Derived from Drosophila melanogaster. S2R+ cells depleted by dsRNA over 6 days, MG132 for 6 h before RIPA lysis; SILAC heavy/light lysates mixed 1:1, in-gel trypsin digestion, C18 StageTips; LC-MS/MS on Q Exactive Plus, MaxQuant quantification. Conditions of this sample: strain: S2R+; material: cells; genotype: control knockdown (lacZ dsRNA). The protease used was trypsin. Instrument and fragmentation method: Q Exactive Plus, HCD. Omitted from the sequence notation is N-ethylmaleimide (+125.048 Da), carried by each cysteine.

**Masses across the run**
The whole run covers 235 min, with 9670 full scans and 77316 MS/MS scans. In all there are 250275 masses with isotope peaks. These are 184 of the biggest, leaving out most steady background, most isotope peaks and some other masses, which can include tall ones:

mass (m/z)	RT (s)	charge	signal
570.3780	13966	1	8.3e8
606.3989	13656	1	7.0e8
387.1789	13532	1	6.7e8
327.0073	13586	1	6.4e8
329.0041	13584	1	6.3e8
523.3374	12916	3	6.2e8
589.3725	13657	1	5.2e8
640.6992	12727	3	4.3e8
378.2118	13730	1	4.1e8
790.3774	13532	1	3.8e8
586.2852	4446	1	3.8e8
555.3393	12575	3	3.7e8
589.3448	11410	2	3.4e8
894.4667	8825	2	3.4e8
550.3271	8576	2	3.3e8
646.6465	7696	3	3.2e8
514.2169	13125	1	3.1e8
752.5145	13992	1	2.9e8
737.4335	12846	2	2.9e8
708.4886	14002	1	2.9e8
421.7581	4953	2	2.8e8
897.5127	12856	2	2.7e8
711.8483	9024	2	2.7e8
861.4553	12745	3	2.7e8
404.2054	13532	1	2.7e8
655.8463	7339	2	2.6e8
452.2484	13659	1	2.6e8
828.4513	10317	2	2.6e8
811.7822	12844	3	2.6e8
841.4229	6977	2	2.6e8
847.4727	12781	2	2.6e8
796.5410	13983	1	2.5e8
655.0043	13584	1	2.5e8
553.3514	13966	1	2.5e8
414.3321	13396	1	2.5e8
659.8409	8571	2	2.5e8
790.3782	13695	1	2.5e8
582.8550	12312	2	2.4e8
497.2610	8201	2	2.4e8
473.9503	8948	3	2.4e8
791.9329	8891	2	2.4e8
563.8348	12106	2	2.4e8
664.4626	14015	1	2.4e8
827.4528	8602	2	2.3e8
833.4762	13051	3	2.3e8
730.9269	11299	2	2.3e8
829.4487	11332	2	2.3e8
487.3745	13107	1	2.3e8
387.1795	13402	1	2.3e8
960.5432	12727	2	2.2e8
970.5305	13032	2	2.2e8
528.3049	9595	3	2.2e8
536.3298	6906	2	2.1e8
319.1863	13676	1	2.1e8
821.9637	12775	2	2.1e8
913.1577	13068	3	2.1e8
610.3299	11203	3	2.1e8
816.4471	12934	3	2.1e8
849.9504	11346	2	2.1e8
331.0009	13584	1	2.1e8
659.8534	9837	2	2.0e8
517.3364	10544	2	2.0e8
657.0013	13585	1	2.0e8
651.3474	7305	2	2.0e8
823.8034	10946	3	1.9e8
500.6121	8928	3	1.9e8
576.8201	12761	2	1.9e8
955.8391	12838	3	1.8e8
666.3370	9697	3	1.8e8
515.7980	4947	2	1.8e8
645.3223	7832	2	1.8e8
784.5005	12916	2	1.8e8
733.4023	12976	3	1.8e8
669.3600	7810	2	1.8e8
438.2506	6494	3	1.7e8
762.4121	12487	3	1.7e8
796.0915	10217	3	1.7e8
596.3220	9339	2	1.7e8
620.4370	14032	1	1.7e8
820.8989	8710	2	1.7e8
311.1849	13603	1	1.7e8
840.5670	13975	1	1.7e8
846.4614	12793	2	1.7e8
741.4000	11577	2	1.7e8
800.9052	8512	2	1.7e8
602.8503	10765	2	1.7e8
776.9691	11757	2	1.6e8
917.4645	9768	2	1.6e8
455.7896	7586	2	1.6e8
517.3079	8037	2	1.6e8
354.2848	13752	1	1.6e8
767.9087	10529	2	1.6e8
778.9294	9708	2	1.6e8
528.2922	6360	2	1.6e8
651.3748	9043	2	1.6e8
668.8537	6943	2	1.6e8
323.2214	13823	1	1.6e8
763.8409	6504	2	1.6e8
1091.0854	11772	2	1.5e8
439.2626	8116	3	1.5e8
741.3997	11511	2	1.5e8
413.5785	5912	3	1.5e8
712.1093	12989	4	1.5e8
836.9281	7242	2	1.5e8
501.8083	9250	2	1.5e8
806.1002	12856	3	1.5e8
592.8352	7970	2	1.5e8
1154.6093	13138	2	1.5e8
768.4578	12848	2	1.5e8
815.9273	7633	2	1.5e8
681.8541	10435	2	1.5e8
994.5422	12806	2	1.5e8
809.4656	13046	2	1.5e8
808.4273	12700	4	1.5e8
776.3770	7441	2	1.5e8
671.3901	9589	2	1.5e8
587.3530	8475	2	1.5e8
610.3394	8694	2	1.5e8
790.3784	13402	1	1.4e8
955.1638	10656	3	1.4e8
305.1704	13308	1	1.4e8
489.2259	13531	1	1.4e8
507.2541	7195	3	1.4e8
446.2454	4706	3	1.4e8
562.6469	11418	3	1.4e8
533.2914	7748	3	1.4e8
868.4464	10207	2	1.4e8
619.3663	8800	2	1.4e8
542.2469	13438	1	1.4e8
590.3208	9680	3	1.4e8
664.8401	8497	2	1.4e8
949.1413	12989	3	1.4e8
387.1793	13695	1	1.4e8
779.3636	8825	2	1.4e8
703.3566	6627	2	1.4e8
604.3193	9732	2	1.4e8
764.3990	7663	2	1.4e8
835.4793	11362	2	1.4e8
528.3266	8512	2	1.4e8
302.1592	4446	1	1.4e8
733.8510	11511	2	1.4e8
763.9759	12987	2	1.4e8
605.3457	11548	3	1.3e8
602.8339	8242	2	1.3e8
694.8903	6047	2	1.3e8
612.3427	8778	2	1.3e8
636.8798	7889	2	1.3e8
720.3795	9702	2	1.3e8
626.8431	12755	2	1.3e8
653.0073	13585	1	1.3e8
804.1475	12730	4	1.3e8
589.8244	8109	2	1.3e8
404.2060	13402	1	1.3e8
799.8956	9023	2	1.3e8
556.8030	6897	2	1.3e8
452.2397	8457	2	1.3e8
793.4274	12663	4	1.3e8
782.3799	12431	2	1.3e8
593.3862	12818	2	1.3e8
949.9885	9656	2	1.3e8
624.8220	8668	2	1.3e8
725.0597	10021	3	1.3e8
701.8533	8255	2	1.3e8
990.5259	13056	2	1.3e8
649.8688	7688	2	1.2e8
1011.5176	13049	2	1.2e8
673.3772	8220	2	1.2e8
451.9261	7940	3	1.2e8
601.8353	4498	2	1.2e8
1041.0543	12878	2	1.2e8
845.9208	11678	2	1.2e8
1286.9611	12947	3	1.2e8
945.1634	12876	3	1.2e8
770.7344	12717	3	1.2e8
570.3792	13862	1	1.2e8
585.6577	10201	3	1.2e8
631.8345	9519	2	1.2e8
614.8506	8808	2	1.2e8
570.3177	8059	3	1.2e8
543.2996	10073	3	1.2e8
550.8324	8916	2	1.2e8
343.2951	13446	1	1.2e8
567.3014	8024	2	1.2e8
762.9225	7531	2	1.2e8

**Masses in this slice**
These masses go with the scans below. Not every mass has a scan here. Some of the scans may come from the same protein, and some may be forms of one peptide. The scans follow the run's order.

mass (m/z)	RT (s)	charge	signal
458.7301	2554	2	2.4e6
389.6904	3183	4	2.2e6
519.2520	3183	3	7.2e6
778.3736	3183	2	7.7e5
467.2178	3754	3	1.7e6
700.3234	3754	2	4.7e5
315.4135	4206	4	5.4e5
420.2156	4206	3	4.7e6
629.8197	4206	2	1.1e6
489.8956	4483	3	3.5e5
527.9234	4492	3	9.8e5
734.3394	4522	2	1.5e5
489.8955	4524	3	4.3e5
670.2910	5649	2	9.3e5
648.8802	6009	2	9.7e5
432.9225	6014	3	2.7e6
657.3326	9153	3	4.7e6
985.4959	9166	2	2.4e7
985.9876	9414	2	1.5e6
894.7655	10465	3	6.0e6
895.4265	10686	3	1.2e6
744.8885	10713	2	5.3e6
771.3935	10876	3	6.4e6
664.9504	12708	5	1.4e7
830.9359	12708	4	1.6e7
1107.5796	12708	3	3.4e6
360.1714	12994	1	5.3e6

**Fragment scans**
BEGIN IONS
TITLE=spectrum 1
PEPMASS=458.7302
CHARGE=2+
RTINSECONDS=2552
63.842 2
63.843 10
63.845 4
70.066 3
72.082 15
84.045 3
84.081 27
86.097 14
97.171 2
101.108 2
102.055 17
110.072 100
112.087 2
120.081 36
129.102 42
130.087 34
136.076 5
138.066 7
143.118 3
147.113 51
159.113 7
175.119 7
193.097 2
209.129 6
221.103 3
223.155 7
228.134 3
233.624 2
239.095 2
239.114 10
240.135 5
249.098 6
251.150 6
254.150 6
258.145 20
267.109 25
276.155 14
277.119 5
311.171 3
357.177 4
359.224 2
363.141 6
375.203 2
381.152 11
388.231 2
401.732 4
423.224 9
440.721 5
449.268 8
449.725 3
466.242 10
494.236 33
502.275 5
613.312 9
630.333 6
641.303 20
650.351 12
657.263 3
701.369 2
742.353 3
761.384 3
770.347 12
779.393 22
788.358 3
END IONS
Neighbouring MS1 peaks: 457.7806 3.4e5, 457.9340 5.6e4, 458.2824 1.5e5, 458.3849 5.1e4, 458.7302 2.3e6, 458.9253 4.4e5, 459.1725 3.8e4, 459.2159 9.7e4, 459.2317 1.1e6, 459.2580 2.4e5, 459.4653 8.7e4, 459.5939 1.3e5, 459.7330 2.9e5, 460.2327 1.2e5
Fragment matches: 147.113 is y1 | 276.155 is y2 | 423.224 is y3 | 650.351 is y5 | 779.393 is y6 | 267.109 is b2 | 381.152 is b3 | 494.236 is b4 | 641.303 is b5 | 770.347 is b6 | 129.102 is y1-H2O | 130.087 is y1-NH3 | 258.145 is y2-H2O | 761.384 is y6-H2O | 249.098 is b2-H2O | 363.141 is b3-H2O | 239.114 is a2 | 466.242 is a4 | 613.312 is a5 | 742.353 is a6 | 449.725 is p-H2O(2+) | 228.134 is internal NI | 277.119 is internal FE | 357.177 is internal ENI | 375.203 is internal NIF | 84.045 is immonium E-H2O | 84.081 is immonium K-NH3 | 86.097 is immonium L/I | 101.108 is immonium K | 102.055 is immonium E | 110.072 is immonium H | 120.081 is immonium F
Rank 1: HENIFEK 0.99
Source protein: Isoleucine--tRNA ligase, cytoplasmic (IleRS, Q8MSW0)

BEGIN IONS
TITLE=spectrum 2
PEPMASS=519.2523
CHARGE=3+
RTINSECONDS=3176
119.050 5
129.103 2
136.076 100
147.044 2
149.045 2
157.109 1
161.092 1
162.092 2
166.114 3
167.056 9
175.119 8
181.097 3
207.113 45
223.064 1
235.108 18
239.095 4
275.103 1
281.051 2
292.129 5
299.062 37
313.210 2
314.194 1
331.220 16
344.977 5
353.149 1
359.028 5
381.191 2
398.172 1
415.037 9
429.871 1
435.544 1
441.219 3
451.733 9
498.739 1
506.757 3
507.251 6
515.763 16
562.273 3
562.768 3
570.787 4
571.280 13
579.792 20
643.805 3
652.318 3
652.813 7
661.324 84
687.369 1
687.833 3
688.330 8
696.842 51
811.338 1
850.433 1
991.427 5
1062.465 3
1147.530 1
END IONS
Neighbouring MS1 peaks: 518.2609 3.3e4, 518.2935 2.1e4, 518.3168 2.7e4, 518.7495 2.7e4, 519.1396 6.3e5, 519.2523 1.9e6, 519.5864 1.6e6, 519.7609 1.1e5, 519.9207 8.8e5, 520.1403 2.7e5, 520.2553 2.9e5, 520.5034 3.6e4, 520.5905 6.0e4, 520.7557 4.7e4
Fragment matches: 175.119 is y1 | 331.220 is y2 | 166.114 is y2(2+) | 451.733 is y7(2+) | 515.763 is y8(2+) | 579.792 is y9(2+) | 661.324 is y10(2+) | 441.219 is y10(3+) | 696.842 is y11(2+) | 235.108 is b2 | 398.172 is b3 | 157.109 is y1-H2O | 313.210 is y2-H2O | 314.194 is y2-NH3 | 506.757 is y8-H2O(2+) | 507.251 is y8-NH3(2+) | 570.787 is y9-H2O(2+) | 571.280 is y9-NH3(2+) | 652.318 is y10-H2O(2+) | 652.813 is y10-NH3(2+) | 687.833 is y11-H2O(2+) | 688.330 is y11-NH3(2+) | 207.113 is a2 | 292.129 is internal YQ | 136.076 is immonium Y
Rank 1: YAYQQGYHVDRR 0.99
Source protein: Isoleucine--tRNA ligase, cytoplasmic (IleRS, Q8MSW0)

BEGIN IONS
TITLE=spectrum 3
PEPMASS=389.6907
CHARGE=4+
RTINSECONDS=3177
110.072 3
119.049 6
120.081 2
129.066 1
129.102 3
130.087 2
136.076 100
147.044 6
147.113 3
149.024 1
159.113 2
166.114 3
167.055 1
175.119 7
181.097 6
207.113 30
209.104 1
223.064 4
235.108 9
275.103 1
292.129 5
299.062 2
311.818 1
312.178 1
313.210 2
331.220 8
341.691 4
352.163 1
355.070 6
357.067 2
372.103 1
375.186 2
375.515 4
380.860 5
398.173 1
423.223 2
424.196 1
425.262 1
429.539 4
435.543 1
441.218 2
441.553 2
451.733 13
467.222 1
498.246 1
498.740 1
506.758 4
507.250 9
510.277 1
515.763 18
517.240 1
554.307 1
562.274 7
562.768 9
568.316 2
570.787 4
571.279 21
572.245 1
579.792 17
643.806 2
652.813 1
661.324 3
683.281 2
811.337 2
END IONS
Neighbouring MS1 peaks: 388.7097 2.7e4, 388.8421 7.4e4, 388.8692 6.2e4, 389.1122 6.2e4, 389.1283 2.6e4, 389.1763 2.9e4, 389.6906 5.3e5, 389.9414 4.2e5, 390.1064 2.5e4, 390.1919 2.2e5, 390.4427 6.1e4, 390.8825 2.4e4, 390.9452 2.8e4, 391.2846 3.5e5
Same neutral mass as scan 2, at another charge and at about the same time. Shared peaks include that scan's y1, y2, y2(2+), y7(2+), y8(2+), y9(2+), y10(2+) and y10(3+).
Fragment matches: 175.119 is y1 | 331.220 is y2 | 166.114 is y2(2+) | 341.691 is y5(2+) | 423.223 is y6(2+) | 451.733 is y7(2+) | 515.763 is y8(2+) | 579.792 is y9(2+) | 661.324 is y10(2+) | 441.218 is y10(3+) | 235.108 is b2 | 398.173 is b3 | 313.210 is y2-H2O | 506.758 is y8-H2O(2+) | 507.250 is y8-NH3(2+) | 570.787 is y9-H2O(2+) | 571.279 is y9-NH3(2+) | 652.813 is y10-NH3(2+) | 207.113 is a2 | 292.129 is internal YQ | 352.163 is internal HVD | 110.072 is immonium H | 136.076 is immonium Y | 441.553 is y10(3+) M+1
Rank 1: YAYQQGYHVDRR 0.99
Source protein: Isoleucine--tRNA ligase, cytoplasmic (IleRS, Q8MSW0)

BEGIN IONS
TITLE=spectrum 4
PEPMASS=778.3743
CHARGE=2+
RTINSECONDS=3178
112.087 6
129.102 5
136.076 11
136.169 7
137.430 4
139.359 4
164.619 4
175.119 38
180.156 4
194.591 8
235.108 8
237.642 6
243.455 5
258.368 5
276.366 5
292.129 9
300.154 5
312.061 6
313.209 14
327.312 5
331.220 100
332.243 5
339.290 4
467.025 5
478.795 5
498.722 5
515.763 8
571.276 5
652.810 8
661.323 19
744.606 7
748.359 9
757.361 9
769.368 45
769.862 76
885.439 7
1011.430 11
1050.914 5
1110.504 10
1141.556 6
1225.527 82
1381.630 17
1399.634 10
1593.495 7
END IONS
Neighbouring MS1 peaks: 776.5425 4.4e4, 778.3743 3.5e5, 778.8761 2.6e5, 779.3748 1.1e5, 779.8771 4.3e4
Same neutral mass as scan 3, in a different charge state and at about the same time. Recurring here: that scan's b2, y1, y2, y8(2+) and y10(2+).
Fragment matches: 175.119 is y1 | 331.220 is y2 | 515.763 is y8(2+) | 661.323 is y10(2+) | 235.108 is b2 | 1011.430 is b8 | 1110.504 is b9 | 1225.527 is b10 | 1381.630 is b11 | 313.209 is y2-H2O | 885.439 is y7-NH3 | 1141.556 is y9-NH3 | 571.276 is y9-NH3(2+) | 652.810 is y10-NH3(2+) | 769.368 is p-H2O(2+) | 769.862 is p-NH3(2+) | 292.129 is internal YQ | 112.087 is immonium R-NH3 | 136.076 is immonium Y
Rank 1: YAYQQGYHVDRR 0.98
Source protein: Isoleucine--tRNA ligase, cytoplasmic (IleRS, Q8MSW0)

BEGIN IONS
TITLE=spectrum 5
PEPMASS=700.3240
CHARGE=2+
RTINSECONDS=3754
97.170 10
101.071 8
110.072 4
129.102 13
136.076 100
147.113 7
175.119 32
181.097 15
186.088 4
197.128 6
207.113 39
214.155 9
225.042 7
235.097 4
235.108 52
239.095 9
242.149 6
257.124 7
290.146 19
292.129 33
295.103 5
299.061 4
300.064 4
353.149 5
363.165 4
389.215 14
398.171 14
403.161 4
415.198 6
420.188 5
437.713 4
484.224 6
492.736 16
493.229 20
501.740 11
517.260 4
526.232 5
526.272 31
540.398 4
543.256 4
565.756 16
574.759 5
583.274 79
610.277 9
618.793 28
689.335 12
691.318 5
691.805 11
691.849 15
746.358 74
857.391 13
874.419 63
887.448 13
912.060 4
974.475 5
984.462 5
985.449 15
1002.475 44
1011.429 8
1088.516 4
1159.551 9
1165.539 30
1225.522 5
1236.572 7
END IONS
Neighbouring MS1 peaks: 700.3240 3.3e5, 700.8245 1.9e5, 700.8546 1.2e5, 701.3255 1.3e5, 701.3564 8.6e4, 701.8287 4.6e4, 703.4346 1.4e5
Relative to scan 3, this peptide measures about 156.10 Da lighter. Recurring here: scan 3's b2, b3 and y1. Shifted by that mass, divided by the ion's charge: scan 3's y8(2+) to 437.713 (y7(2+) here), y9(2+) to 501.740 (y8(2+) here), y10(2+) to 583.274 (y9(2+) here).
Fragment matches: 175.119 is y1 | 290.146 is y2 | 389.215 is y3 | 526.272 is y4 | 689.335 is y5 | 746.358 is y6 | 874.419 is y7 | 437.713 is y7(2+) | 1002.475 is y8 | 501.740 is y8(2+) | 1165.539 is y9 | 583.274 is y9(2+) | 1236.572 is y10 | 618.793 is y10(2+) | 235.108 is b2 | 398.171 is b3 | 526.232 is b4 | 1011.429 is b8 | 1225.522 is b10 | 857.391 is y7-NH3 | 984.462 is y8-H2O | 985.449 is y8-NH3 | 492.736 is y8-H2O(2+) | 493.229 is y8-NH3(2+) | 574.759 is y9-NH3(2+) | 610.277 is y10-NH3(2+) | 207.113 is a2 | 691.318 is p-H2O(2+) | 691.805 is p-NH3(2+) | 186.088 is internal QG | 257.124 is internal QQ | 292.129 is internal YQ | 363.165 is internal AYQ | 420.188 is internal YQQ | 101.071 is immonium Q | 110.072 is immonium H | 136.076 is immonium Y
Rank 1: YAYQQGYHVDR 0.99
Source protein: Isoleucine--tRNA ligase, cytoplasmic (IleRS, Q8MSW0)

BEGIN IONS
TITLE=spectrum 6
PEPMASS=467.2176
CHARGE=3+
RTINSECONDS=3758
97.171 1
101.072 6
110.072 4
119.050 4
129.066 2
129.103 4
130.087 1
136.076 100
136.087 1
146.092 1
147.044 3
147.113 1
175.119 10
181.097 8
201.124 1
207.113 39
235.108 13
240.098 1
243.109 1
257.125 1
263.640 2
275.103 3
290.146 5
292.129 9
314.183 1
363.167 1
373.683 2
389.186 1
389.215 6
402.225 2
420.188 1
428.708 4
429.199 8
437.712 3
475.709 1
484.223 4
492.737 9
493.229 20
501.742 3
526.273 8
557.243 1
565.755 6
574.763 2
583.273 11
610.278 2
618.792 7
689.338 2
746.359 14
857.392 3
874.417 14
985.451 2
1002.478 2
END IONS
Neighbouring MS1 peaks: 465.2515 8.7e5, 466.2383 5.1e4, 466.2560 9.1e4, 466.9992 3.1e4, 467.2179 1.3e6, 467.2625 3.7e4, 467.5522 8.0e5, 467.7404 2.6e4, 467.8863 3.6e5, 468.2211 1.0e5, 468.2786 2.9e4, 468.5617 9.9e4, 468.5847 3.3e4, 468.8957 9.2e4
Same neutral mass as scan 5, at another charge and at about the same time. Shared peaks include that scan's y5, y6, y7, y7(2+), y8, y8(2+), y9(2+) and y10(2+).
Fragment matches: 175.119 is y1 | 290.146 is y2 | 389.215 is y3 | 526.273 is y4 | 263.640 is y4(2+) | 689.338 is y5 | 746.359 is y6 | 373.683 is y6(2+) | 874.417 is y7 | 437.712 is y7(2+) | 1002.478 is y8 | 501.742 is y8(2+) | 583.273 is y9(2+) | 389.186 is y9(3+) | 618.792 is y10(2+) | 235.108 is b2 | 857.392 is y7-NH3 | 428.708 is y7-H2O(2+) | 429.199 is y7-NH3(2+) | 985.451 is y8-NH3 | 492.737 is y8-H2O(2+) | 493.229 is y8-NH3(2+) | 574.763 is y9-NH3(2+) | 610.278 is y10-NH3(2+) | 207.113 is a2 | 257.125 is internal QQ | 292.129 is internal YQ | 363.167 is internal AYQ | 420.188 is internal YQQ | 101.072 is immonium Q | 110.072 is immonium H | 136.076 is immonium Y
Rank 1: YAYQQGYHVDR 0.99
Source protein: Isoleucine--tRNA ligase, cytoplasmic (IleRS, Q8MSW0)

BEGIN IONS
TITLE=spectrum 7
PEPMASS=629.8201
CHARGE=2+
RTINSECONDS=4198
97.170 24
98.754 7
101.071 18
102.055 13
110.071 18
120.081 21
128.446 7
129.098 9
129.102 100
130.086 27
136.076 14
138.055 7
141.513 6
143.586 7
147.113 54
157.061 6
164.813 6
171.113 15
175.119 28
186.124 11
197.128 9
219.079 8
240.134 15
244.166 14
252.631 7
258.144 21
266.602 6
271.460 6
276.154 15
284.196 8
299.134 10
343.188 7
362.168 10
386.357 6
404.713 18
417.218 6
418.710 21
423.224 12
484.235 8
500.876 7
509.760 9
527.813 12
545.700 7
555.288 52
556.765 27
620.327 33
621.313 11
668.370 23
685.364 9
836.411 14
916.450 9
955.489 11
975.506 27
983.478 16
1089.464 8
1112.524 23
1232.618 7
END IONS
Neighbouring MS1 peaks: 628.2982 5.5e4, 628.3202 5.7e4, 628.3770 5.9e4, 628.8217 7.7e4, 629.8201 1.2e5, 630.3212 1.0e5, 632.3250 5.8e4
Relative to scan 1, the neutral mass is about 342.18 Da heavier. The peaks in common include that scan's y1, y2 and y3. Shifted by that mass: scan 1's b4 to 836.411 (b6 here), b5 to 983.478 (b7 here), b6 to 1112.524 (b8 here).
Fragment matches: 147.113 is y1 | 276.154 is y2 | 423.224 is y3 | 916.450 is y7 | 343.188 is b2 | 362.168 is b5(2+) | 836.411 is b6 | 418.710 is b6(2+) | 983.478 is b7 | 1112.524 is b8 | 556.765 is b8(2+) | 129.102 is y1-H2O | 130.086 is y1-NH3 | 258.144 is y2-H2O | 955.489 is a7 | 102.055 is immonium E | 110.071 is immonium H | 120.081 is immonium F
Rank 1: WRHENIFEK 0.98
Source protein: Isoleucine--tRNA ligase, cytoplasmic (IleRS, Q8MSW0)

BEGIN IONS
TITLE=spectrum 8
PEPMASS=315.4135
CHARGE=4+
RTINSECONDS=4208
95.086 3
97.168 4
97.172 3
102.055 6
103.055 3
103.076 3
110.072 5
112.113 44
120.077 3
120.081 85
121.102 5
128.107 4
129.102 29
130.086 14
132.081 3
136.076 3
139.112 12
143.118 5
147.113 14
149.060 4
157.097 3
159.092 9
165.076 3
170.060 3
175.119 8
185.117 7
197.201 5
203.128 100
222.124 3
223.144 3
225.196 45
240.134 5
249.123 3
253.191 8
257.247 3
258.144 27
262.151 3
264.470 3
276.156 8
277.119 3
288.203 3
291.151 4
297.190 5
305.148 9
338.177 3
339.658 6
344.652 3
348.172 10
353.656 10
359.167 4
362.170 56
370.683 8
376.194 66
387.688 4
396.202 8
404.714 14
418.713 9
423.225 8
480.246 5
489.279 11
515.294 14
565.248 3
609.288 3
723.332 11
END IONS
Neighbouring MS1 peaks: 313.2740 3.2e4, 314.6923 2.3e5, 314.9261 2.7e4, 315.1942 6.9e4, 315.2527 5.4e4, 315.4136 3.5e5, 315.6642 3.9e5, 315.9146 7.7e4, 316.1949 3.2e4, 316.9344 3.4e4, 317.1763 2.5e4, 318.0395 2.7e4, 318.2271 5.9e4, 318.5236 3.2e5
Same neutral mass as scan 7, in a different charge state and at about the same time. The peaks in common include scan 7's b5(2+), b6(2+), y1, y2 and y3.
Fragment matches: 147.113 is y1 | 276.156 is y2 | 423.225 is y3 | 480.246 is b3 | 609.288 is b4 | 305.148 is b4(2+) | 723.332 is b5 | 362.170 is b5(2+) | 418.713 is b6(2+) | 129.102 is y1-H2O | 130.086 is y1-NH3 | 258.144 is y2-H2O | 353.656 is b5-NH3(2+) | 102.055 is immonium E | 110.072 is immonium H | 120.081 is immonium F | 159.092 is immonium W
Rank 1: WRHENIFEK 0.99
Source protein: Isoleucine--tRNA ligase, cytoplasmic (IleRS, Q8MSW0)

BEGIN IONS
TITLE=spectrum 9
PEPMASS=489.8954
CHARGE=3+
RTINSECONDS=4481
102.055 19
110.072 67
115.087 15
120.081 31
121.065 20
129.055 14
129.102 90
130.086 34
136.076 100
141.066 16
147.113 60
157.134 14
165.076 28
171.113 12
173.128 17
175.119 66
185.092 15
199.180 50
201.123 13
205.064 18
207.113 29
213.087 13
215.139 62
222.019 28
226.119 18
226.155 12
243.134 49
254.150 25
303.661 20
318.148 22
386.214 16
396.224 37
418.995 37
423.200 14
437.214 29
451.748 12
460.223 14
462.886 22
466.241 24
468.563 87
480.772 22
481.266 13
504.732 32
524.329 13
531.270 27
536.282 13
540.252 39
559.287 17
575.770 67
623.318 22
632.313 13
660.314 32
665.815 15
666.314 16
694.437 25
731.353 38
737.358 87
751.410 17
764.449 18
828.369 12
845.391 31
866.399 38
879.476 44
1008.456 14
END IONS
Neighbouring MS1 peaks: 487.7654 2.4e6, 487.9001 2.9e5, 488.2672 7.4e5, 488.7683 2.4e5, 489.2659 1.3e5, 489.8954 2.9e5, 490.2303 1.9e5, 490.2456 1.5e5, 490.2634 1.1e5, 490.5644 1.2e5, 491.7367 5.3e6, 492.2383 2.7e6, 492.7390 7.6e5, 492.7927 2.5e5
Fragment matches: 147.113 is y1 | 531.270 is y3 | 660.314 is y4 | 731.353 is y5 | 845.391 is y6 | 423.200 is y6(2+) | 1008.456 is y7 | 504.732 is y7(2+) | 540.252 is y8(2+) | 575.770 is y9(2+) | 632.313 is y10(2+) | 205.064 is b2 | 318.148 is b3 | 460.223 is b5 | 129.102 is y1-H2O | 130.086 is y1-NH3 | 828.369 is y6-NH3 | 141.066 is b2-CH4SO | 254.150 is b3-CH4SO | 396.224 is b5-CH4SO | 559.287 is b6-CH4SO | 468.563 is p-CH4SO(3+) | 102.055 is immonium E | 136.076 is immonium Y
Rank 1: M(+15.99)GIAAYNAECRK 0.99
Source protein: Isoleucine--tRNA ligase, cytoplasmic (IleRS, Q8MSW0)

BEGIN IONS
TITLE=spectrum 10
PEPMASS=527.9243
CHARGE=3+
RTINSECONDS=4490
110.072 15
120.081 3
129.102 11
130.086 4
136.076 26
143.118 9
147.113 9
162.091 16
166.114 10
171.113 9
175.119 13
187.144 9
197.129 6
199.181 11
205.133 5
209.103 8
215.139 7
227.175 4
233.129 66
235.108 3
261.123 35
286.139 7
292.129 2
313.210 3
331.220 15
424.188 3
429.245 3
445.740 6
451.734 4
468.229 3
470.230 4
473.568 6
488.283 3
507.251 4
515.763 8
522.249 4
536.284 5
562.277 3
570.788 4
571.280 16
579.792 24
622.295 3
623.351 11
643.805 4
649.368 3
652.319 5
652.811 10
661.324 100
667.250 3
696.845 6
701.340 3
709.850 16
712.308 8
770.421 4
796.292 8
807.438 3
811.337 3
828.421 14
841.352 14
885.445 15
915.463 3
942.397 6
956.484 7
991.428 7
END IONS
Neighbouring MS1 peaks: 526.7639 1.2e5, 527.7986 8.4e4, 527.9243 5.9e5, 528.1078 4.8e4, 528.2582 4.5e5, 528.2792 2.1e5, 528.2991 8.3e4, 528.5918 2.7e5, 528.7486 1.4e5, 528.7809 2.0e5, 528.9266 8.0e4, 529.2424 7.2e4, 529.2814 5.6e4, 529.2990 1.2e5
Compared with scan 2, the neutral mass is about 26.02 Da heavier. Shared peaks include that scan's y1, y2, y2(2+), y7(2+), y8(2+), y9(2+), y10(2+) and y11(2+). Moved by the same mass: scan 2's b2 to 261.123, b3 to 424.188.
Fragment matches: 175.119 is y1 | 331.220 is y2 | 166.114 is y2(2+) | 451.734 is y7(2+) | 515.763 is y8(2+) | 579.792 is y9(2+) | 661.324 is y10(2+) | 696.845 is y11(2+) | 261.123 is b2 | 424.188 is b3 | 313.210 is y2-H2O | 507.251 is y8-NH3(2+) | 570.788 is y9-H2O(2+) | 571.280 is y9-NH3(2+) | 652.319 is y10-H2O(2+) | 652.811 is y10-NH3(2+) | 162.091 is a1 | 233.129 is a2 | 522.249 is p-NH3(3+) | 235.108 is internal AY | 292.129 is internal YQ | 110.072 is immonium H | 136.076 is immonium Y
Rank 1: (+26.02)-YAYQQGYHVDRR 0.75
Source protein: Isoleucine--tRNA ligase, cytoplasmic (IleRS, Q8MSW0), if the peptide is right

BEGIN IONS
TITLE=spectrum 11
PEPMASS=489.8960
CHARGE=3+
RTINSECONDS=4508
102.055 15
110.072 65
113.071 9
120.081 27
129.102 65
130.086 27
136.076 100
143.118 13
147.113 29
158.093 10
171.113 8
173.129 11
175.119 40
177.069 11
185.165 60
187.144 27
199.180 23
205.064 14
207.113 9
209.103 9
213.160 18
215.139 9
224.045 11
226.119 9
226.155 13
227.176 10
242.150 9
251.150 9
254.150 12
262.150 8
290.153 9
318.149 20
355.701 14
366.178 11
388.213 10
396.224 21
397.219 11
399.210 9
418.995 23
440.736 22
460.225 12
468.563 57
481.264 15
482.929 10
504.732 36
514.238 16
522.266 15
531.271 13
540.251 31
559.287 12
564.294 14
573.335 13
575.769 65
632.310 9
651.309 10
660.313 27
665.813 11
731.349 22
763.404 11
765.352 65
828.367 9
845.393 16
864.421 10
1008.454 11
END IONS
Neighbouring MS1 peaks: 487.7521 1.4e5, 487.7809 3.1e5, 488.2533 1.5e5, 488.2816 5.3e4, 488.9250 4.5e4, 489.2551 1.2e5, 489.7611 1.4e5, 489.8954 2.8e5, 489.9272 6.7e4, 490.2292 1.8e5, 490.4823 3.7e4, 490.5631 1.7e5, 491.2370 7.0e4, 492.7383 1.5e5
Same precursor as scan 9 and at about the same time. Recurring here: scan 9's y4, y5, y6, y7, y7(2+), y8(2+), y9(2+) and y10(2+).
Fragment matches: 147.113 is y1 | 531.271 is y3 | 660.313 is y4 | 731.349 is y5 | 366.178 is y5(2+) | 845.393 is y6 | 1008.454 is y7 | 504.732 is y7(2+) | 540.251 is y8(2+) | 575.769 is y9(2+) | 632.310 is y10(2+) | 205.064 is b2 | 318.149 is b3 | 460.225 is b5 | 129.102 is y1-H2O | 130.086 is y1-NH3 | 828.367 is y6-NH3 | 254.150 is b3-CH4SO | 396.224 is b5-CH4SO | 559.287 is b6-CH4SO | 177.069 is a2 | 290.153 is a3 | 468.563 is p-CH4SO(3+) | 242.150 is internal GIA | 102.055 is immonium E | 136.076 is immonium Y
Rank 1: M(+15.99)GIAAYNAECRK 0.99
Source protein: Isoleucine--tRNA ligase, cytoplasmic (IleRS, Q8MSW0)

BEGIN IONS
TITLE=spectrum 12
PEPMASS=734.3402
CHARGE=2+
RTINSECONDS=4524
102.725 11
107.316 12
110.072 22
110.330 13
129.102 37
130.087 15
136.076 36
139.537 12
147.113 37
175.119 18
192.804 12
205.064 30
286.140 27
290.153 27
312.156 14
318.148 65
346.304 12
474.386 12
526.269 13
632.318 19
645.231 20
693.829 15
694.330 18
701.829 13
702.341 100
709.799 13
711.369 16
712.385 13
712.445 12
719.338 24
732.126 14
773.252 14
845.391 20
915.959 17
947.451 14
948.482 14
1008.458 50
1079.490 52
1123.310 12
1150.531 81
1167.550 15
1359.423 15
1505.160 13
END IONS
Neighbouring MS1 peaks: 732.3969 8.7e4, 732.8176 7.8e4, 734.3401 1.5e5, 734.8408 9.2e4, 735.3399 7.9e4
Same neutral mass as scan 11, at another charge and at about the same time. The peaks in common include scan 11's b2, b3, y1, y6, y7 and y10(2+).
Fragment matches: 147.113 is y1 | 845.391 is y6 | 1008.458 is y7 | 1079.490 is y8 | 1150.531 is y9 | 632.318 is y10(2+) | 205.064 is b2 | 318.148 is b3 | 129.102 is y1-H2O | 130.087 is y1-NH3 | 290.153 is a3 | 702.341 is p-CH4SO(2+) | 136.076 is immonium Y
Rank 1: M(+15.99)GIAAYNAECRK 0.99
Source protein: Isoleucine--tRNA ligase, cytoplasmic (IleRS, Q8MSW0)

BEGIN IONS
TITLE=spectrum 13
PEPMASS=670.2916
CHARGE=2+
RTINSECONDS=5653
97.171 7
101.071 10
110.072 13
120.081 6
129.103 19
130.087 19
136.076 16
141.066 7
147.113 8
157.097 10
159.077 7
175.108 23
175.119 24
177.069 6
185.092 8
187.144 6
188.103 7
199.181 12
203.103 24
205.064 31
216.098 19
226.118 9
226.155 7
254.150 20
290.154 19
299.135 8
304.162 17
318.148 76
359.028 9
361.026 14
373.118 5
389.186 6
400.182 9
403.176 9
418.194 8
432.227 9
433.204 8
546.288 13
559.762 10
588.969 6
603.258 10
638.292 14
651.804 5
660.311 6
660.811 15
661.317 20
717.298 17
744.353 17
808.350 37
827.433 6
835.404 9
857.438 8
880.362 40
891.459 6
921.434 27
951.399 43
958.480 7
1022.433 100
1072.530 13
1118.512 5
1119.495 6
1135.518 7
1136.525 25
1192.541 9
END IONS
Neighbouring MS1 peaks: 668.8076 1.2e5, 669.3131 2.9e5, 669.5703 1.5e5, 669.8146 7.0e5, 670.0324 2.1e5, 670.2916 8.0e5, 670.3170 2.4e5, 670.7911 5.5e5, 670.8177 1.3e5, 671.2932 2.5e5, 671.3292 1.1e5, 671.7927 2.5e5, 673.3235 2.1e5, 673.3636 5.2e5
Against scan 9, the neutral mass is about 128.10 Da lighter. Shared peaks include scan 9's b2 and b3. Shifted by that mass: scan 9's y3 to 403.176 (y2 here), y5 to 603.258 (y4 here), y6 to 717.298 (y5 here), y7 to 880.362 (y6 here).
Fragment matches: 175.119 is y1 | 403.176 is y2 | 603.258 is y4 | 717.298 is y5 | 880.362 is y6 | 951.399 is y7 | 1022.433 is y8 | 1135.518 is y9 | 1192.541 is y10 | 205.064 is b2 | 318.148 is b3 | 389.186 is b4 | 141.066 is b2-CH4SO | 254.150 is b3-CH4SO | 177.069 is a2 | 290.154 is a3 | 638.292 is p-CH4SO(2+) | 136.076 is immonium Y
Rank 1: M(+15.99)GIAAYNAECR 0.99
Source protein: Isoleucine--tRNA ligase, cytoplasmic (IleRS, Q8MSW0)
Likely interfering peptide: TTNTLM(+15.99)DLEER (2+), giving 203.103 is b2 | 304.162 is y2 | 418.194 is b4 | 433.204 is y3 | 546.288 is y4 | 661.317 is y5 | 808.350 is y6 | 921.434 is y7 | 1136.525 is y9

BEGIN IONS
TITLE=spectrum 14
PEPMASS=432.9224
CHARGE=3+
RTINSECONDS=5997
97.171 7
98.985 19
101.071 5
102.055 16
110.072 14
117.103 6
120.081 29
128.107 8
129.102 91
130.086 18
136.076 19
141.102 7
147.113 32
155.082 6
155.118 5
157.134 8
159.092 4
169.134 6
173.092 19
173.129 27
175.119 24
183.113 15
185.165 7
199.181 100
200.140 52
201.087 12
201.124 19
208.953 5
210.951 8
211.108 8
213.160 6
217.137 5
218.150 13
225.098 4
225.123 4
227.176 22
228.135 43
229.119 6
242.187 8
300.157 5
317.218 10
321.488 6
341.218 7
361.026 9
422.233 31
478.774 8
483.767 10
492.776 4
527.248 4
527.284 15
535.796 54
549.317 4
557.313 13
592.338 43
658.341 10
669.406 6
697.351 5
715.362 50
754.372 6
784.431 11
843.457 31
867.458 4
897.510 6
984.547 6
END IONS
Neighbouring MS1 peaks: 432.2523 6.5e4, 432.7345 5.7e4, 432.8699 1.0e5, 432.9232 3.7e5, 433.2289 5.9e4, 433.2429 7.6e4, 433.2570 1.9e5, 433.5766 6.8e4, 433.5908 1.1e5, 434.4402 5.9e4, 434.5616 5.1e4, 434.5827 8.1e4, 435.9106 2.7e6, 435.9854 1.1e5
Fragment matches: 147.113 is y1 | 218.150 is y2 | 317.218 is y3 | 658.341 is y6 | 715.362 is y7 | 843.457 is y8 | 422.233 is y8(2+) | 478.774 is y9(2+) | 535.796 is y10(2+) | 592.338 is y11(2+) | 227.176 is b2 | 341.218 is b3 | 129.102 is y1-H2O | 130.086 is y1-NH3 | 200.140 is y2-H2O | 201.124 is y2-NH3 | 697.351 is y7-H2O | 527.284 is y10-NH3(2+) | 199.181 is a2 | 155.082 is internal GP | 228.135 is internal LN | 242.187 is internal IK | 102.055 is immonium E
Rank 1: LLNIKGPEDVAK 0.99
Source protein: Isoleucine--tRNA ligase, cytoplasmic (IleRS, Q8MSW0)

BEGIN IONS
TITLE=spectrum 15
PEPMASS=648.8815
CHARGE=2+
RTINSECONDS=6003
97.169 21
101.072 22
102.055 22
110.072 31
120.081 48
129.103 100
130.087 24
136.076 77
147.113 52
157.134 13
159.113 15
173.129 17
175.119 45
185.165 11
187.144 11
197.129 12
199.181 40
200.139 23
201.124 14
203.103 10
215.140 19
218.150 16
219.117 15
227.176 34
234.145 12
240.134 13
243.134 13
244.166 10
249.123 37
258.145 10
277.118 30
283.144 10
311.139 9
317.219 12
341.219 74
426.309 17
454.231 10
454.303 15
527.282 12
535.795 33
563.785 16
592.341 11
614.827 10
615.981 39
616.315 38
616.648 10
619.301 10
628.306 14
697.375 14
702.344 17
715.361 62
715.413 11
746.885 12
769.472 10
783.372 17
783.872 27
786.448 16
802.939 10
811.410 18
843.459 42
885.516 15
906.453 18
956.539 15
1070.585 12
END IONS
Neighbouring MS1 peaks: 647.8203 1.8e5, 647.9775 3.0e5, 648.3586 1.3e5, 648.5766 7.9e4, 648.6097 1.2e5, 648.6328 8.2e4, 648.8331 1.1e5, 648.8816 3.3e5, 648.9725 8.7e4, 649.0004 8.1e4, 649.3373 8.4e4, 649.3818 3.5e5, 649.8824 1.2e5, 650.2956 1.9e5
Same neutral mass as scan 14, in a different charge state and at about the same time. The peaks in common include scan 14's b3, y1, y2, y3, y7, y8, y10(2+) and y11(2+).
Fragment matches: 147.113 is y1 | 218.150 is y2 | 317.219 is y3 | 715.361 is y7 | 843.459 is y8 | 956.539 is y9 | 1070.585 is y10 | 535.795 is y10(2+) | 592.341 is y11(2+) | 227.176 is b2 | 341.219 is b3 | 454.303 is b4 | 129.103 is y1-H2O | 130.087 is y1-NH3 | 200.139 is y2-H2O | 201.124 is y2-NH3 | 527.282 is y10-NH3(2+) | 199.181 is a2 | 426.309 is a4 | 102.055 is immonium E
Rank 1: LLNIKGPEDVAK 0.99
Source protein: Isoleucine--tRNA ligase, cytoplasmic (IleRS, Q8MSW0)

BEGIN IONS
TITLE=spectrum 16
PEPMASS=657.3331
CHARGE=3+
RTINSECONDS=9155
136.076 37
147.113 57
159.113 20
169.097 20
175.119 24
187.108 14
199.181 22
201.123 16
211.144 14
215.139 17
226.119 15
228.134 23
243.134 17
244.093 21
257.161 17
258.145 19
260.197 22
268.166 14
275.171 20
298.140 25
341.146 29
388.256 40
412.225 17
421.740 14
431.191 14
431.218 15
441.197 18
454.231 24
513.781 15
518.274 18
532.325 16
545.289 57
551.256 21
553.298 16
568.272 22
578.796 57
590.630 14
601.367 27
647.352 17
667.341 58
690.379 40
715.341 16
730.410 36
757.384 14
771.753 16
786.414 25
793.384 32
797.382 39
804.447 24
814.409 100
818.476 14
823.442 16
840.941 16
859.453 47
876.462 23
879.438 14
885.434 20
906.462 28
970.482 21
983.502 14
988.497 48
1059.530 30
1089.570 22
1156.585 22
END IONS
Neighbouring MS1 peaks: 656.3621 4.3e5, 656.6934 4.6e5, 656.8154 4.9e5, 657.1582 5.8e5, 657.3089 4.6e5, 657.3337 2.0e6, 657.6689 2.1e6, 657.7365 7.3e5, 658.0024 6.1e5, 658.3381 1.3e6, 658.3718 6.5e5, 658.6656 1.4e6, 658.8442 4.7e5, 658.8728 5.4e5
Fragment matches: 147.113 is y1 | 275.171 is y2 | 388.256 is y3 | 601.367 is y5 | 730.410 is y6 | 859.453 is y7 | 988.497 is y8 | 1059.530 is y9 | 1156.585 is y10 | 578.796 is y10(2+) | 553.298 is b5 | 667.341 is b6 | 814.409 is b7 | 257.161 is y2-H2O | 258.145 is y2-NH3 | 970.482 is y8-H2O | 757.384 is y13-NH3(2+) | 797.382 is b7-NH3 | 786.414 is a7 | 169.097 is internal PA | 228.134 is internal NI | 244.093 is internal EN | 298.140 is internal PAE | 341.146 is internal PEN | 454.231 is internal PENI | 568.272 is internal PENIN | 715.341 is internal PENINF
Rank 1: VPENINFPAEEENVLQK 0.99
Source protein: Isoleucine--tRNA ligase, cytoplasmic (IleRS, Q8MSW0)
Likely interfering peptide: HGVQELEIELQSQLSKK (3+), giving 551.256 is b5 | 793.384 is b7 | 818.476 is y7 | 906.462 is b8

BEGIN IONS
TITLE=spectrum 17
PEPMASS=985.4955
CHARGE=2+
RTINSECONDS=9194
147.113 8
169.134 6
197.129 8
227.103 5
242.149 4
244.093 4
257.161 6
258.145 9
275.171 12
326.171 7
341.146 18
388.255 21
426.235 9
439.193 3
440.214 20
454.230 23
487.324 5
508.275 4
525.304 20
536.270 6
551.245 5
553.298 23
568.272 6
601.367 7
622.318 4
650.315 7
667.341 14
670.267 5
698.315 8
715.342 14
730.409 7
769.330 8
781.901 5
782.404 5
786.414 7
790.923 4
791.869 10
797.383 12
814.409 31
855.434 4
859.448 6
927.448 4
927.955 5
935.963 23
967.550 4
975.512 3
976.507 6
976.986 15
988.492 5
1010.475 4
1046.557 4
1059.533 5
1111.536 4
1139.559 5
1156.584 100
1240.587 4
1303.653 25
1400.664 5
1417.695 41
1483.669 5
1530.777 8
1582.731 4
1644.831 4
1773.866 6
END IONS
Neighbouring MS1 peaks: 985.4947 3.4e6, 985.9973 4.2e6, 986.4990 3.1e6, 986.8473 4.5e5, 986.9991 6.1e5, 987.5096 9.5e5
Same neutral mass as scan 16, at another charge. The peaks in common include scan 16's y2, y3, y5, y6, y7, y8, y9 and y10.
Fragment matches: 147.113 is y1 | 275.171 is y2 | 388.255 is y3 | 487.324 is y4 | 601.367 is y5 | 730.409 is y6 | 859.448 is y7 | 988.492 is y8 | 1059.533 is y9 | 1156.584 is y10 | 1303.653 is y11 | 1417.695 is y12 | 1530.777 is y13 | 1644.831 is y14 | 1773.866 is y15 | 935.963 is y16(2+) | 197.129 is b2 | 326.171 is b3 | 440.214 is b4 | 553.298 is b5 | 667.341 is b6 | 814.409 is b7 | 1111.536 is b10 | 1240.587 is b11 | 1483.669 is b13 | 1582.731 is b14 | 257.161 is y2-H2O | 258.145 is y2-NH3 | 1139.559 is y10-NH3 | 1400.664 is y12-NH3 | 927.448 is y16-NH3(2+) | 536.270 is b5-NH3 | 650.315 is b6-NH3 | 797.383 is b7-NH3 | 169.134 is a2 | 525.304 is a5 | 786.414 is a7 | 976.986 is p-NH3(2+) | 227.103 is internal PE | 242.149 is internal LQ | 244.093 is internal EN | 341.146 is internal PEN | 454.230 is internal PENI | 568.272 is internal PENIN | 670.267 is internal PAEEEN | 715.342 is internal PENINF | 927.955 is y16-NH3(2+) M+1
Rank 1: VPENINFPAEEENVLQK 0.99
Source protein: Isoleucine--tRNA ligase, cytoplasmic (IleRS, Q8MSW0)

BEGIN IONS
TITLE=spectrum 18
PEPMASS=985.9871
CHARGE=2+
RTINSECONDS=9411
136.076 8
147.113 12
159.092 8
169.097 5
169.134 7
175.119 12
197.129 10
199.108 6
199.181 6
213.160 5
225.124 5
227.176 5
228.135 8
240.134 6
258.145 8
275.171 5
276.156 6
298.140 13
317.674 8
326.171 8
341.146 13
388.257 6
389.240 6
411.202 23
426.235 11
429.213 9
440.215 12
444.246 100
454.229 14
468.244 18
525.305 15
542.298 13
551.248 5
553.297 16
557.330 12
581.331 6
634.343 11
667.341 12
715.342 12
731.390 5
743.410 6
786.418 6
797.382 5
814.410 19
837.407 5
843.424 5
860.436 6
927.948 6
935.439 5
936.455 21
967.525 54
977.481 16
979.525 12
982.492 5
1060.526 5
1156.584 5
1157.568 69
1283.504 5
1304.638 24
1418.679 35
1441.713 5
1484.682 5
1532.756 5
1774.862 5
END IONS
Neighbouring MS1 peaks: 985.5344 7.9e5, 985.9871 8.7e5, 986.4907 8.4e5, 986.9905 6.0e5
Against scan 16, this peptide measures about 0.98 Da heavier. Shared peaks include scan 16's b5, b6, b7 and y1. Moved by the same mass: scan 16's y2 to 276.156, y3 to 389.240, y6 to 731.390, y7 to 860.436, y10 to 1157.568.
Fragment matches: 147.113 is y1 | 276.156 is y2 | 389.240 is y3 | 731.390 is y6 | 860.436 is y7 | 1157.568 is y10 | 1304.638 is y11 | 1418.679 is y12 | 1774.862 is y15 | 936.455 is y16(2+) | 197.129 is b2 | 326.171 is b3 | 440.215 is b4 | 553.297 is b5 | 667.341 is b6 | 814.410 is b7 | 982.492 is b9 | 258.145 is y2-H2O | 927.948 is y16-NH3(2+) | 797.382 is b7-NH3 | 169.134 is a2 | 525.305 is a5 | 786.418 is a7 | 977.481 is p-NH3(2+) | 298.140 is internal PAE | 341.146 is internal PEN | 454.229 is internal PENI | 715.342 is internal PENINF
Rank 1: VPENINFPAEEENVLQ(+0.98)K 0.60; else VPENINFPAEEEN(+0.98)VLQK 0.35
Localization is not certain.
Source protein: Isoleucine--tRNA ligase, cytoplasmic (IleRS, Q8MSW0)

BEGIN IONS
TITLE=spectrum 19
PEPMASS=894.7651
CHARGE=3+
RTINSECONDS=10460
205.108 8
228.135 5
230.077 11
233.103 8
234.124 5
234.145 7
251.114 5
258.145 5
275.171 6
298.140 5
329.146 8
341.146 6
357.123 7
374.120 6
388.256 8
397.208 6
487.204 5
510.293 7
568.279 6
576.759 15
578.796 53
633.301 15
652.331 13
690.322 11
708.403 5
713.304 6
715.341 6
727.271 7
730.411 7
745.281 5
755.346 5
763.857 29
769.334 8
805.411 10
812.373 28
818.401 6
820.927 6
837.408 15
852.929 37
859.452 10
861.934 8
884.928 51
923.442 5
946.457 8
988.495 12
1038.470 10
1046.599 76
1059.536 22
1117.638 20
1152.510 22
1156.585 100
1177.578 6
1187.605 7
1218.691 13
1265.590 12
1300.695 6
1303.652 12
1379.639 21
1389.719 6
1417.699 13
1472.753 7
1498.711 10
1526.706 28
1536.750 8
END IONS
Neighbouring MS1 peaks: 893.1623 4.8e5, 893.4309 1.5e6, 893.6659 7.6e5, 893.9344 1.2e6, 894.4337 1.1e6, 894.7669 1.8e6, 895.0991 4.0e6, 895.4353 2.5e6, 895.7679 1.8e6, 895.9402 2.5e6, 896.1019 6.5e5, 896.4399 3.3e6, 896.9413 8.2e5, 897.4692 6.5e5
Compared with scan 16, this peptide measures about 712.30 Da heavier. Recurring here: scan 16's y2, y3, y6, y7, y8, y9, y10 and y10(2+). Moved by the same mass: scan 16's b5 to 1265.590 (b10 here), b6 to 1379.639 (b11 here), b7 to 1526.706 (b12 here).
Fragment matches: 275.171 is y2 | 388.256 is y3 | 730.411 is y6 | 859.452 is y7 | 988.495 is y8 | 1059.536 is y9 | 1156.585 is y10 | 578.796 is y10(2+) | 1303.652 is y11 | 652.331 is y11(2+) | 1417.699 is y12 | 1177.578 is y19(2+) | 230.077 is b2 | 329.146 is b3 | 713.304 is b5 | 812.373 is b6 | 1038.470 is b8 | 1152.510 is b9 | 576.759 is b9(2+) | 1265.590 is b10 | 633.301 is b10(2+) | 1379.639 is b11 | 690.322 is b11(2+) | 1526.706 is b12 | 763.857 is b12(2+) | 258.145 is y2-NH3 | 755.346 is b12-NH3(2+) | 1498.711 is a12 | 228.135 is internal NI | 298.140 is internal PAE | 341.146 is internal PEN | 715.341 is internal PENINF
Rank 1: NDVCRVPENINFPAEEENVLQK 0.99
Source protein: Isoleucine--tRNA ligase, cytoplasmic (IleRS, Q8MSW0)

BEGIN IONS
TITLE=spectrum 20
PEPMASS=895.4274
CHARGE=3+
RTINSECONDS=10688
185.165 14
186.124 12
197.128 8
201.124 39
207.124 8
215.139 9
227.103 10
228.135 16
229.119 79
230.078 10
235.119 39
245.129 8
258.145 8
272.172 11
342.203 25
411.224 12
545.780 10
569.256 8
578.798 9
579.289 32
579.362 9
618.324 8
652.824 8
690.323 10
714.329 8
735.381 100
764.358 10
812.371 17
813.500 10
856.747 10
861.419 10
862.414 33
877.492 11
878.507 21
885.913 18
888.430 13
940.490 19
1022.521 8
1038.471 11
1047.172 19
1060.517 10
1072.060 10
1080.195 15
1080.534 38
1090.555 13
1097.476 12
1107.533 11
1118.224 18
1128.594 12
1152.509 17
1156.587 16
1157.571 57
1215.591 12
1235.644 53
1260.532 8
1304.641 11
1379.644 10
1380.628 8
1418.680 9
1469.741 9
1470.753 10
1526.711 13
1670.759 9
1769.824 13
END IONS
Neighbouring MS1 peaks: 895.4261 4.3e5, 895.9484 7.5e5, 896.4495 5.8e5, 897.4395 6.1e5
Fragment matches: 1060.517 is y9 | 1157.571 is y10 | 579.289 is y10(2+) | 1304.641 is y11 | 652.824 is y11(2+) | 1418.680 is y12 | 230.078 is b2 | 812.371 is b6 | 1038.471 is b8 | 1152.509 is b9 | 1379.644 is b11 | 690.323 is b11(2+) | 1526.711 is b12 | 258.145 is y2-NH3
Rank 1: NDVCRVPENINFPAEEEN(+0.98)VLQK picked at isotope +1 0.45; else NDVCRVPENINFPAEEENVLQ(+0.98)K picked at isotope +1 0.30
Source protein: Isoleucine--tRNA ligase, cytoplasmic (IleRS, Q8MSW0), if the peptide is right

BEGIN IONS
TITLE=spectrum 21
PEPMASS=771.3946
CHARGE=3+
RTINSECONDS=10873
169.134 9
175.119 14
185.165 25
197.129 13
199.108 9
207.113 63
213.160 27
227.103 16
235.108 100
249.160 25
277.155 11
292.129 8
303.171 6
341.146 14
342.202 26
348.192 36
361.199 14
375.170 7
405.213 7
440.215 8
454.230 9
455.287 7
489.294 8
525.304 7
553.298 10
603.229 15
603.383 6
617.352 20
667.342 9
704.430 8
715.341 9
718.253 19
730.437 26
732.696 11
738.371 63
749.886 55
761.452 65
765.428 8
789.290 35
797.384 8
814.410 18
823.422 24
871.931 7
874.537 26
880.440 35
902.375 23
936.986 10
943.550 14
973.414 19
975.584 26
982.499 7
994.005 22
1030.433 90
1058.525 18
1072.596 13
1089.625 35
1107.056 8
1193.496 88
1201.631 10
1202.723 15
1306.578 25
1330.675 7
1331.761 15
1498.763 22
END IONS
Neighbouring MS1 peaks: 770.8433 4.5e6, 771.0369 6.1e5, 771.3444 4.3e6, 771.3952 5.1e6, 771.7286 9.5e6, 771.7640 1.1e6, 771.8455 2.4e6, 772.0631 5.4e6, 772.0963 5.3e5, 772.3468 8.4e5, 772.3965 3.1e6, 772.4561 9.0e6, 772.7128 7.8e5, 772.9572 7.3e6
Compared with scan 16, the neutral mass is about 342.18 Da heavier. The peaks in common include scan 16's b5, b6 and b7. Moved by the same mass: scan 16's y1 to 489.294 (y3 here), y2 to 617.352 (y4 here), y3 to 730.437 (y5 here), y5 to 943.550 (y7 here), y6 to 1072.596 (y8 here).
Fragment matches: 175.119 is y1 | 361.199 is y2 | 489.294 is y3 | 617.352 is y4 | 730.437 is y5 | 943.550 is y7 | 1072.596 is y8 | 1201.631 is y9 | 1330.675 is y10 | 1498.763 is y12 | 749.886 is y12(2+) | 823.422 is y13(2+) | 880.440 is y14(2+) | 936.986 is y15(2+) | 994.005 is y16(2+) | 1058.525 is y17(2+) | 1107.056 is y18(2+) | 738.371 is y18(3+) | 197.129 is b2 | 440.215 is b4 | 553.298 is b5 | 667.342 is b6 | 814.410 is b7 | 982.499 is b9 | 871.931 is y14-NH3(2+) | 797.384 is b7-NH3 | 169.134 is a2 | 525.304 is a5 | 341.146 is internal PEN | 454.230 is internal PENI | 715.341 is internal PENINF
Rank 1: VPENINFPAEEENVLQKWR 0.99
Source protein: Isoleucine--tRNA ligase, cytoplasmic (IleRS, Q8MSW0)
Likely interfering peptide: AYIYGALADCCK (2+), giving 235.108 is b2 | 348.192 is b3 | 375.170 is y2 | 603.229 is y3 | 718.253 is y4 | 789.290 is y5 | 902.375 is y6 | 973.414 is y7 | 1030.433 is y8 | 1193.496 is y9 | 1306.578 is y10

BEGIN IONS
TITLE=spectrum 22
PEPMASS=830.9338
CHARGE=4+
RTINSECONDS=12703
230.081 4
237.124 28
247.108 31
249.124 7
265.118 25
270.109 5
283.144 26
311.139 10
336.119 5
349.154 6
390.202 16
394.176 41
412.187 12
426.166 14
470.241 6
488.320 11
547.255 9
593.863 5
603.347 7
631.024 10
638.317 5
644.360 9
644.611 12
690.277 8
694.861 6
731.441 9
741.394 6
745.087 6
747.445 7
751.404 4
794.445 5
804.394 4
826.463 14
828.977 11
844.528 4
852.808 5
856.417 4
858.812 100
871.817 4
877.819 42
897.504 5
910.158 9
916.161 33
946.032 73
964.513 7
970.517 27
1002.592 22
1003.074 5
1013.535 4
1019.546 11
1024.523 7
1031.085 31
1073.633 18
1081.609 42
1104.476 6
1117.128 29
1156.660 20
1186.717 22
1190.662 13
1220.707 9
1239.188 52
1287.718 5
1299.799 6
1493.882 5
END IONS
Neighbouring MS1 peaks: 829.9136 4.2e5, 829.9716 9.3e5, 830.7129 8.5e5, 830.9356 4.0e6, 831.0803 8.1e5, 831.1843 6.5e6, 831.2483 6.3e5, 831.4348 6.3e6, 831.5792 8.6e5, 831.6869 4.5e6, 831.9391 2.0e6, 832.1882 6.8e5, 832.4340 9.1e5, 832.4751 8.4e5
Fragment matches: 488.320 is y4 | 603.347 is y5 | 731.441 is y6 | 844.528 is y7 | 1002.592 is y9 | 1073.633 is y10 | 1186.717 is y11 | 593.863 is y11(2+) | 1299.799 is y12 | 1493.882 is y14 | 747.445 is y14(2+) | 828.977 is y15(2+) | 897.504 is y16(2+) | 946.032 is y17(2+) | 631.024 is y17(3+) | 1031.085 is y19(2+) | 1081.609 is y20(2+) | 1117.128 is y21(2+) | 745.087 is y21(3+) | 1190.662 is y22(2+) | 1239.188 is y23(2+) | 826.463 is y23(3+) | 1287.718 is y24(2+) | 858.812 is y24(3+) | 877.819 is y25(3+) | 916.161 is y26(3+) | 970.517 is y27(3+) | 1019.546 is y28(3+) | 265.118 is b2 | 412.187 is b3 | 690.277 is b5 | 247.108 is b2-H2O | 394.176 is b3-H2O | 237.124 is a2 | 249.124 is internal TF | 270.109 is internal DGP | 283.144 is internal FY-CO | 311.139 is internal FY | 336.119 is internal YDG | 426.166 is internal FYD
Rank 1: YTFYDGPPFATGLPHYGHILAGTIKDIVTR 0.99
Source protein: Isoleucine--tRNA ligase, cytoplasmic (IleRS, Q8MSW0)

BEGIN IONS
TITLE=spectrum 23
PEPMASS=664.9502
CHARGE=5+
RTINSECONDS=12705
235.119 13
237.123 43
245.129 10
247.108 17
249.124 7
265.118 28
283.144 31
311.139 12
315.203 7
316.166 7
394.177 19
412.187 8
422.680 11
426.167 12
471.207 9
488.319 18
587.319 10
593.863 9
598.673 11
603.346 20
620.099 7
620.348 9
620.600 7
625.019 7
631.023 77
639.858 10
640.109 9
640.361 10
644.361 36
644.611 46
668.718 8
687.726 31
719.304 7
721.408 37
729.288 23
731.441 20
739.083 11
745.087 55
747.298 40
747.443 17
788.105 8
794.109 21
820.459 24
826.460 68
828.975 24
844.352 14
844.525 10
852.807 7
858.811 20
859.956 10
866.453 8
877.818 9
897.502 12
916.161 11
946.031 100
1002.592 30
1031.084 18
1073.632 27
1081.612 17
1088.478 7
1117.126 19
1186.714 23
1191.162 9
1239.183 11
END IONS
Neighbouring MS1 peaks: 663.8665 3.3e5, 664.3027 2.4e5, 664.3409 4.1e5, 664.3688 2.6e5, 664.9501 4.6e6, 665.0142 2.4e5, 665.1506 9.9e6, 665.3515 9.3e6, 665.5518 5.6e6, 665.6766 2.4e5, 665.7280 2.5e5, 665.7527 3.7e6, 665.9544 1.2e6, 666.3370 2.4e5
Same neutral mass as scan 22, at another charge and at about the same time. Shared peaks include that scan's y20(2+), y21(2+), y21(3+), y23(2+), y23(3+), y24(3+), y25(3+) and y26(3+).
Fragment matches: 488.319 is y4 | 603.346 is y5 | 731.441 is y6 | 844.525 is y7 | 1002.592 is y9 | 1073.632 is y10 | 1186.714 is y11 | 593.863 is y11(2+) | 747.443 is y14(2+) | 828.975 is y15(2+) | 897.502 is y16(2+) | 598.673 is y16(3+) | 946.031 is y17(2+) | 631.023 is y17(3+) | 668.718 is y18(3+) | 1031.084 is y19(2+) | 687.726 is y19(3+) | 1081.612 is y20(2+) | 721.408 is y20(3+) | 1117.126 is y21(2+) | 745.087 is y21(3+) | 794.109 is y22(3+) | 1239.183 is y23(2+) | 826.460 is y23(3+) | 858.811 is y24(3+) | 877.818 is y25(3+) | 916.161 is y26(3+) | 265.118 is b2 | 412.187 is b3 | 747.298 is b6 | 844.352 is b7 | 1088.478 is b9 | 820.459 is y15-NH3(2+) | 247.108 is b2-H2O | 394.177 is b3-H2O | 729.288 is b6-H2O | 237.123 is a2 | 719.304 is a6 | 235.119 is internal PH | 245.129 is internal PF | 249.124 is internal TF | 283.144 is internal FY-CO | 311.139 is internal FY | 316.166 is internal PFA | 426.167 is internal FYD | 587.319 is internal PFATGL
Rank 1: YTFYDGPPFATGLPHYGHILAGTIKDIVTR 0.99
Source protein: Isoleucine--tRNA ligase, cytoplasmic (IleRS, Q8MSW0)

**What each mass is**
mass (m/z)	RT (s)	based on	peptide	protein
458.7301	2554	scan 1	HENIFEK	IleRS
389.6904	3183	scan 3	YAYQQGYHVDRR	IleRS
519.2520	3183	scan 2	YAYQQGYHVDRR	IleRS
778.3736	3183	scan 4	YAYQQGYHVDRR	IleRS
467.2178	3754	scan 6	YAYQQGYHVDR	IleRS
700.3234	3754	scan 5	YAYQQGYHVDR	IleRS
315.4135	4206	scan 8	WRHENIFEK	IleRS
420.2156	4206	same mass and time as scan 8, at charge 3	WRHENIFEK	IleRS
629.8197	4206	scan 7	WRHENIFEK	IleRS
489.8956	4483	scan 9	M(+15.99)GIAAYNAECRK	IleRS
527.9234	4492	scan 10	(+26.02)-YAYQQGYHVDRR (uncertain)	IleRS, if the peptide is right
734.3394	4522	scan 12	M(+15.99)GIAAYNAECRK	IleRS
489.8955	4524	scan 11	M(+15.99)GIAAYNAECRK	IleRS
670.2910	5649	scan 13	M(+15.99)GIAAYNAECR	IleRS
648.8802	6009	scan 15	LLNIKGPEDVAK	IleRS
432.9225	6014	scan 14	LLNIKGPEDVAK	IleRS
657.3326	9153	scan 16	VPENINFPAEEENVLQK	IleRS
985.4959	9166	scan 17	VPENINFPAEEENVLQK	IleRS
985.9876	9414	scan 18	VPENINFPAEEENVLQ(+0.98)K (site uncertain)	IleRS
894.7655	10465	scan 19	NDVCRVPENINFPAEEENVLQK	IleRS
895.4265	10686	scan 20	NDVCRVPENINFPAEEEN(+0.98)VLQK picked at isotope +1 (only a guess)	IleRS, if the peptide is right
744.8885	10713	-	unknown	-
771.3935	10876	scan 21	VPENINFPAEEENVLQKWR	IleRS
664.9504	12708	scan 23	YTFYDGPPFATGLPHYGHILAGTIKDIVTR	IleRS
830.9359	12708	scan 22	YTFYDGPPFATGLPHYGHILAGTIKDIVTR	IleRS
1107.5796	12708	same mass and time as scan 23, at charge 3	YTFYDGPPFATGLPHYGHILAGTIKDIVTR	IleRS
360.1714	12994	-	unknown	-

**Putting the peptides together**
- Scans 1, 2, 3, 4, 5, 6, 7, 8, 9, 11, 12, 13, 14, 15, 16, 17, 18, 19, 21, 22 and 23: 11 peptides of Isoleucine--tRNA ligase, cytoplasmic (IleRS, Q8MSW0). These scans cover residues 8-38, 49-90 and 107-130 of its 1229 residues. Scans 10 and 20 may belong here too.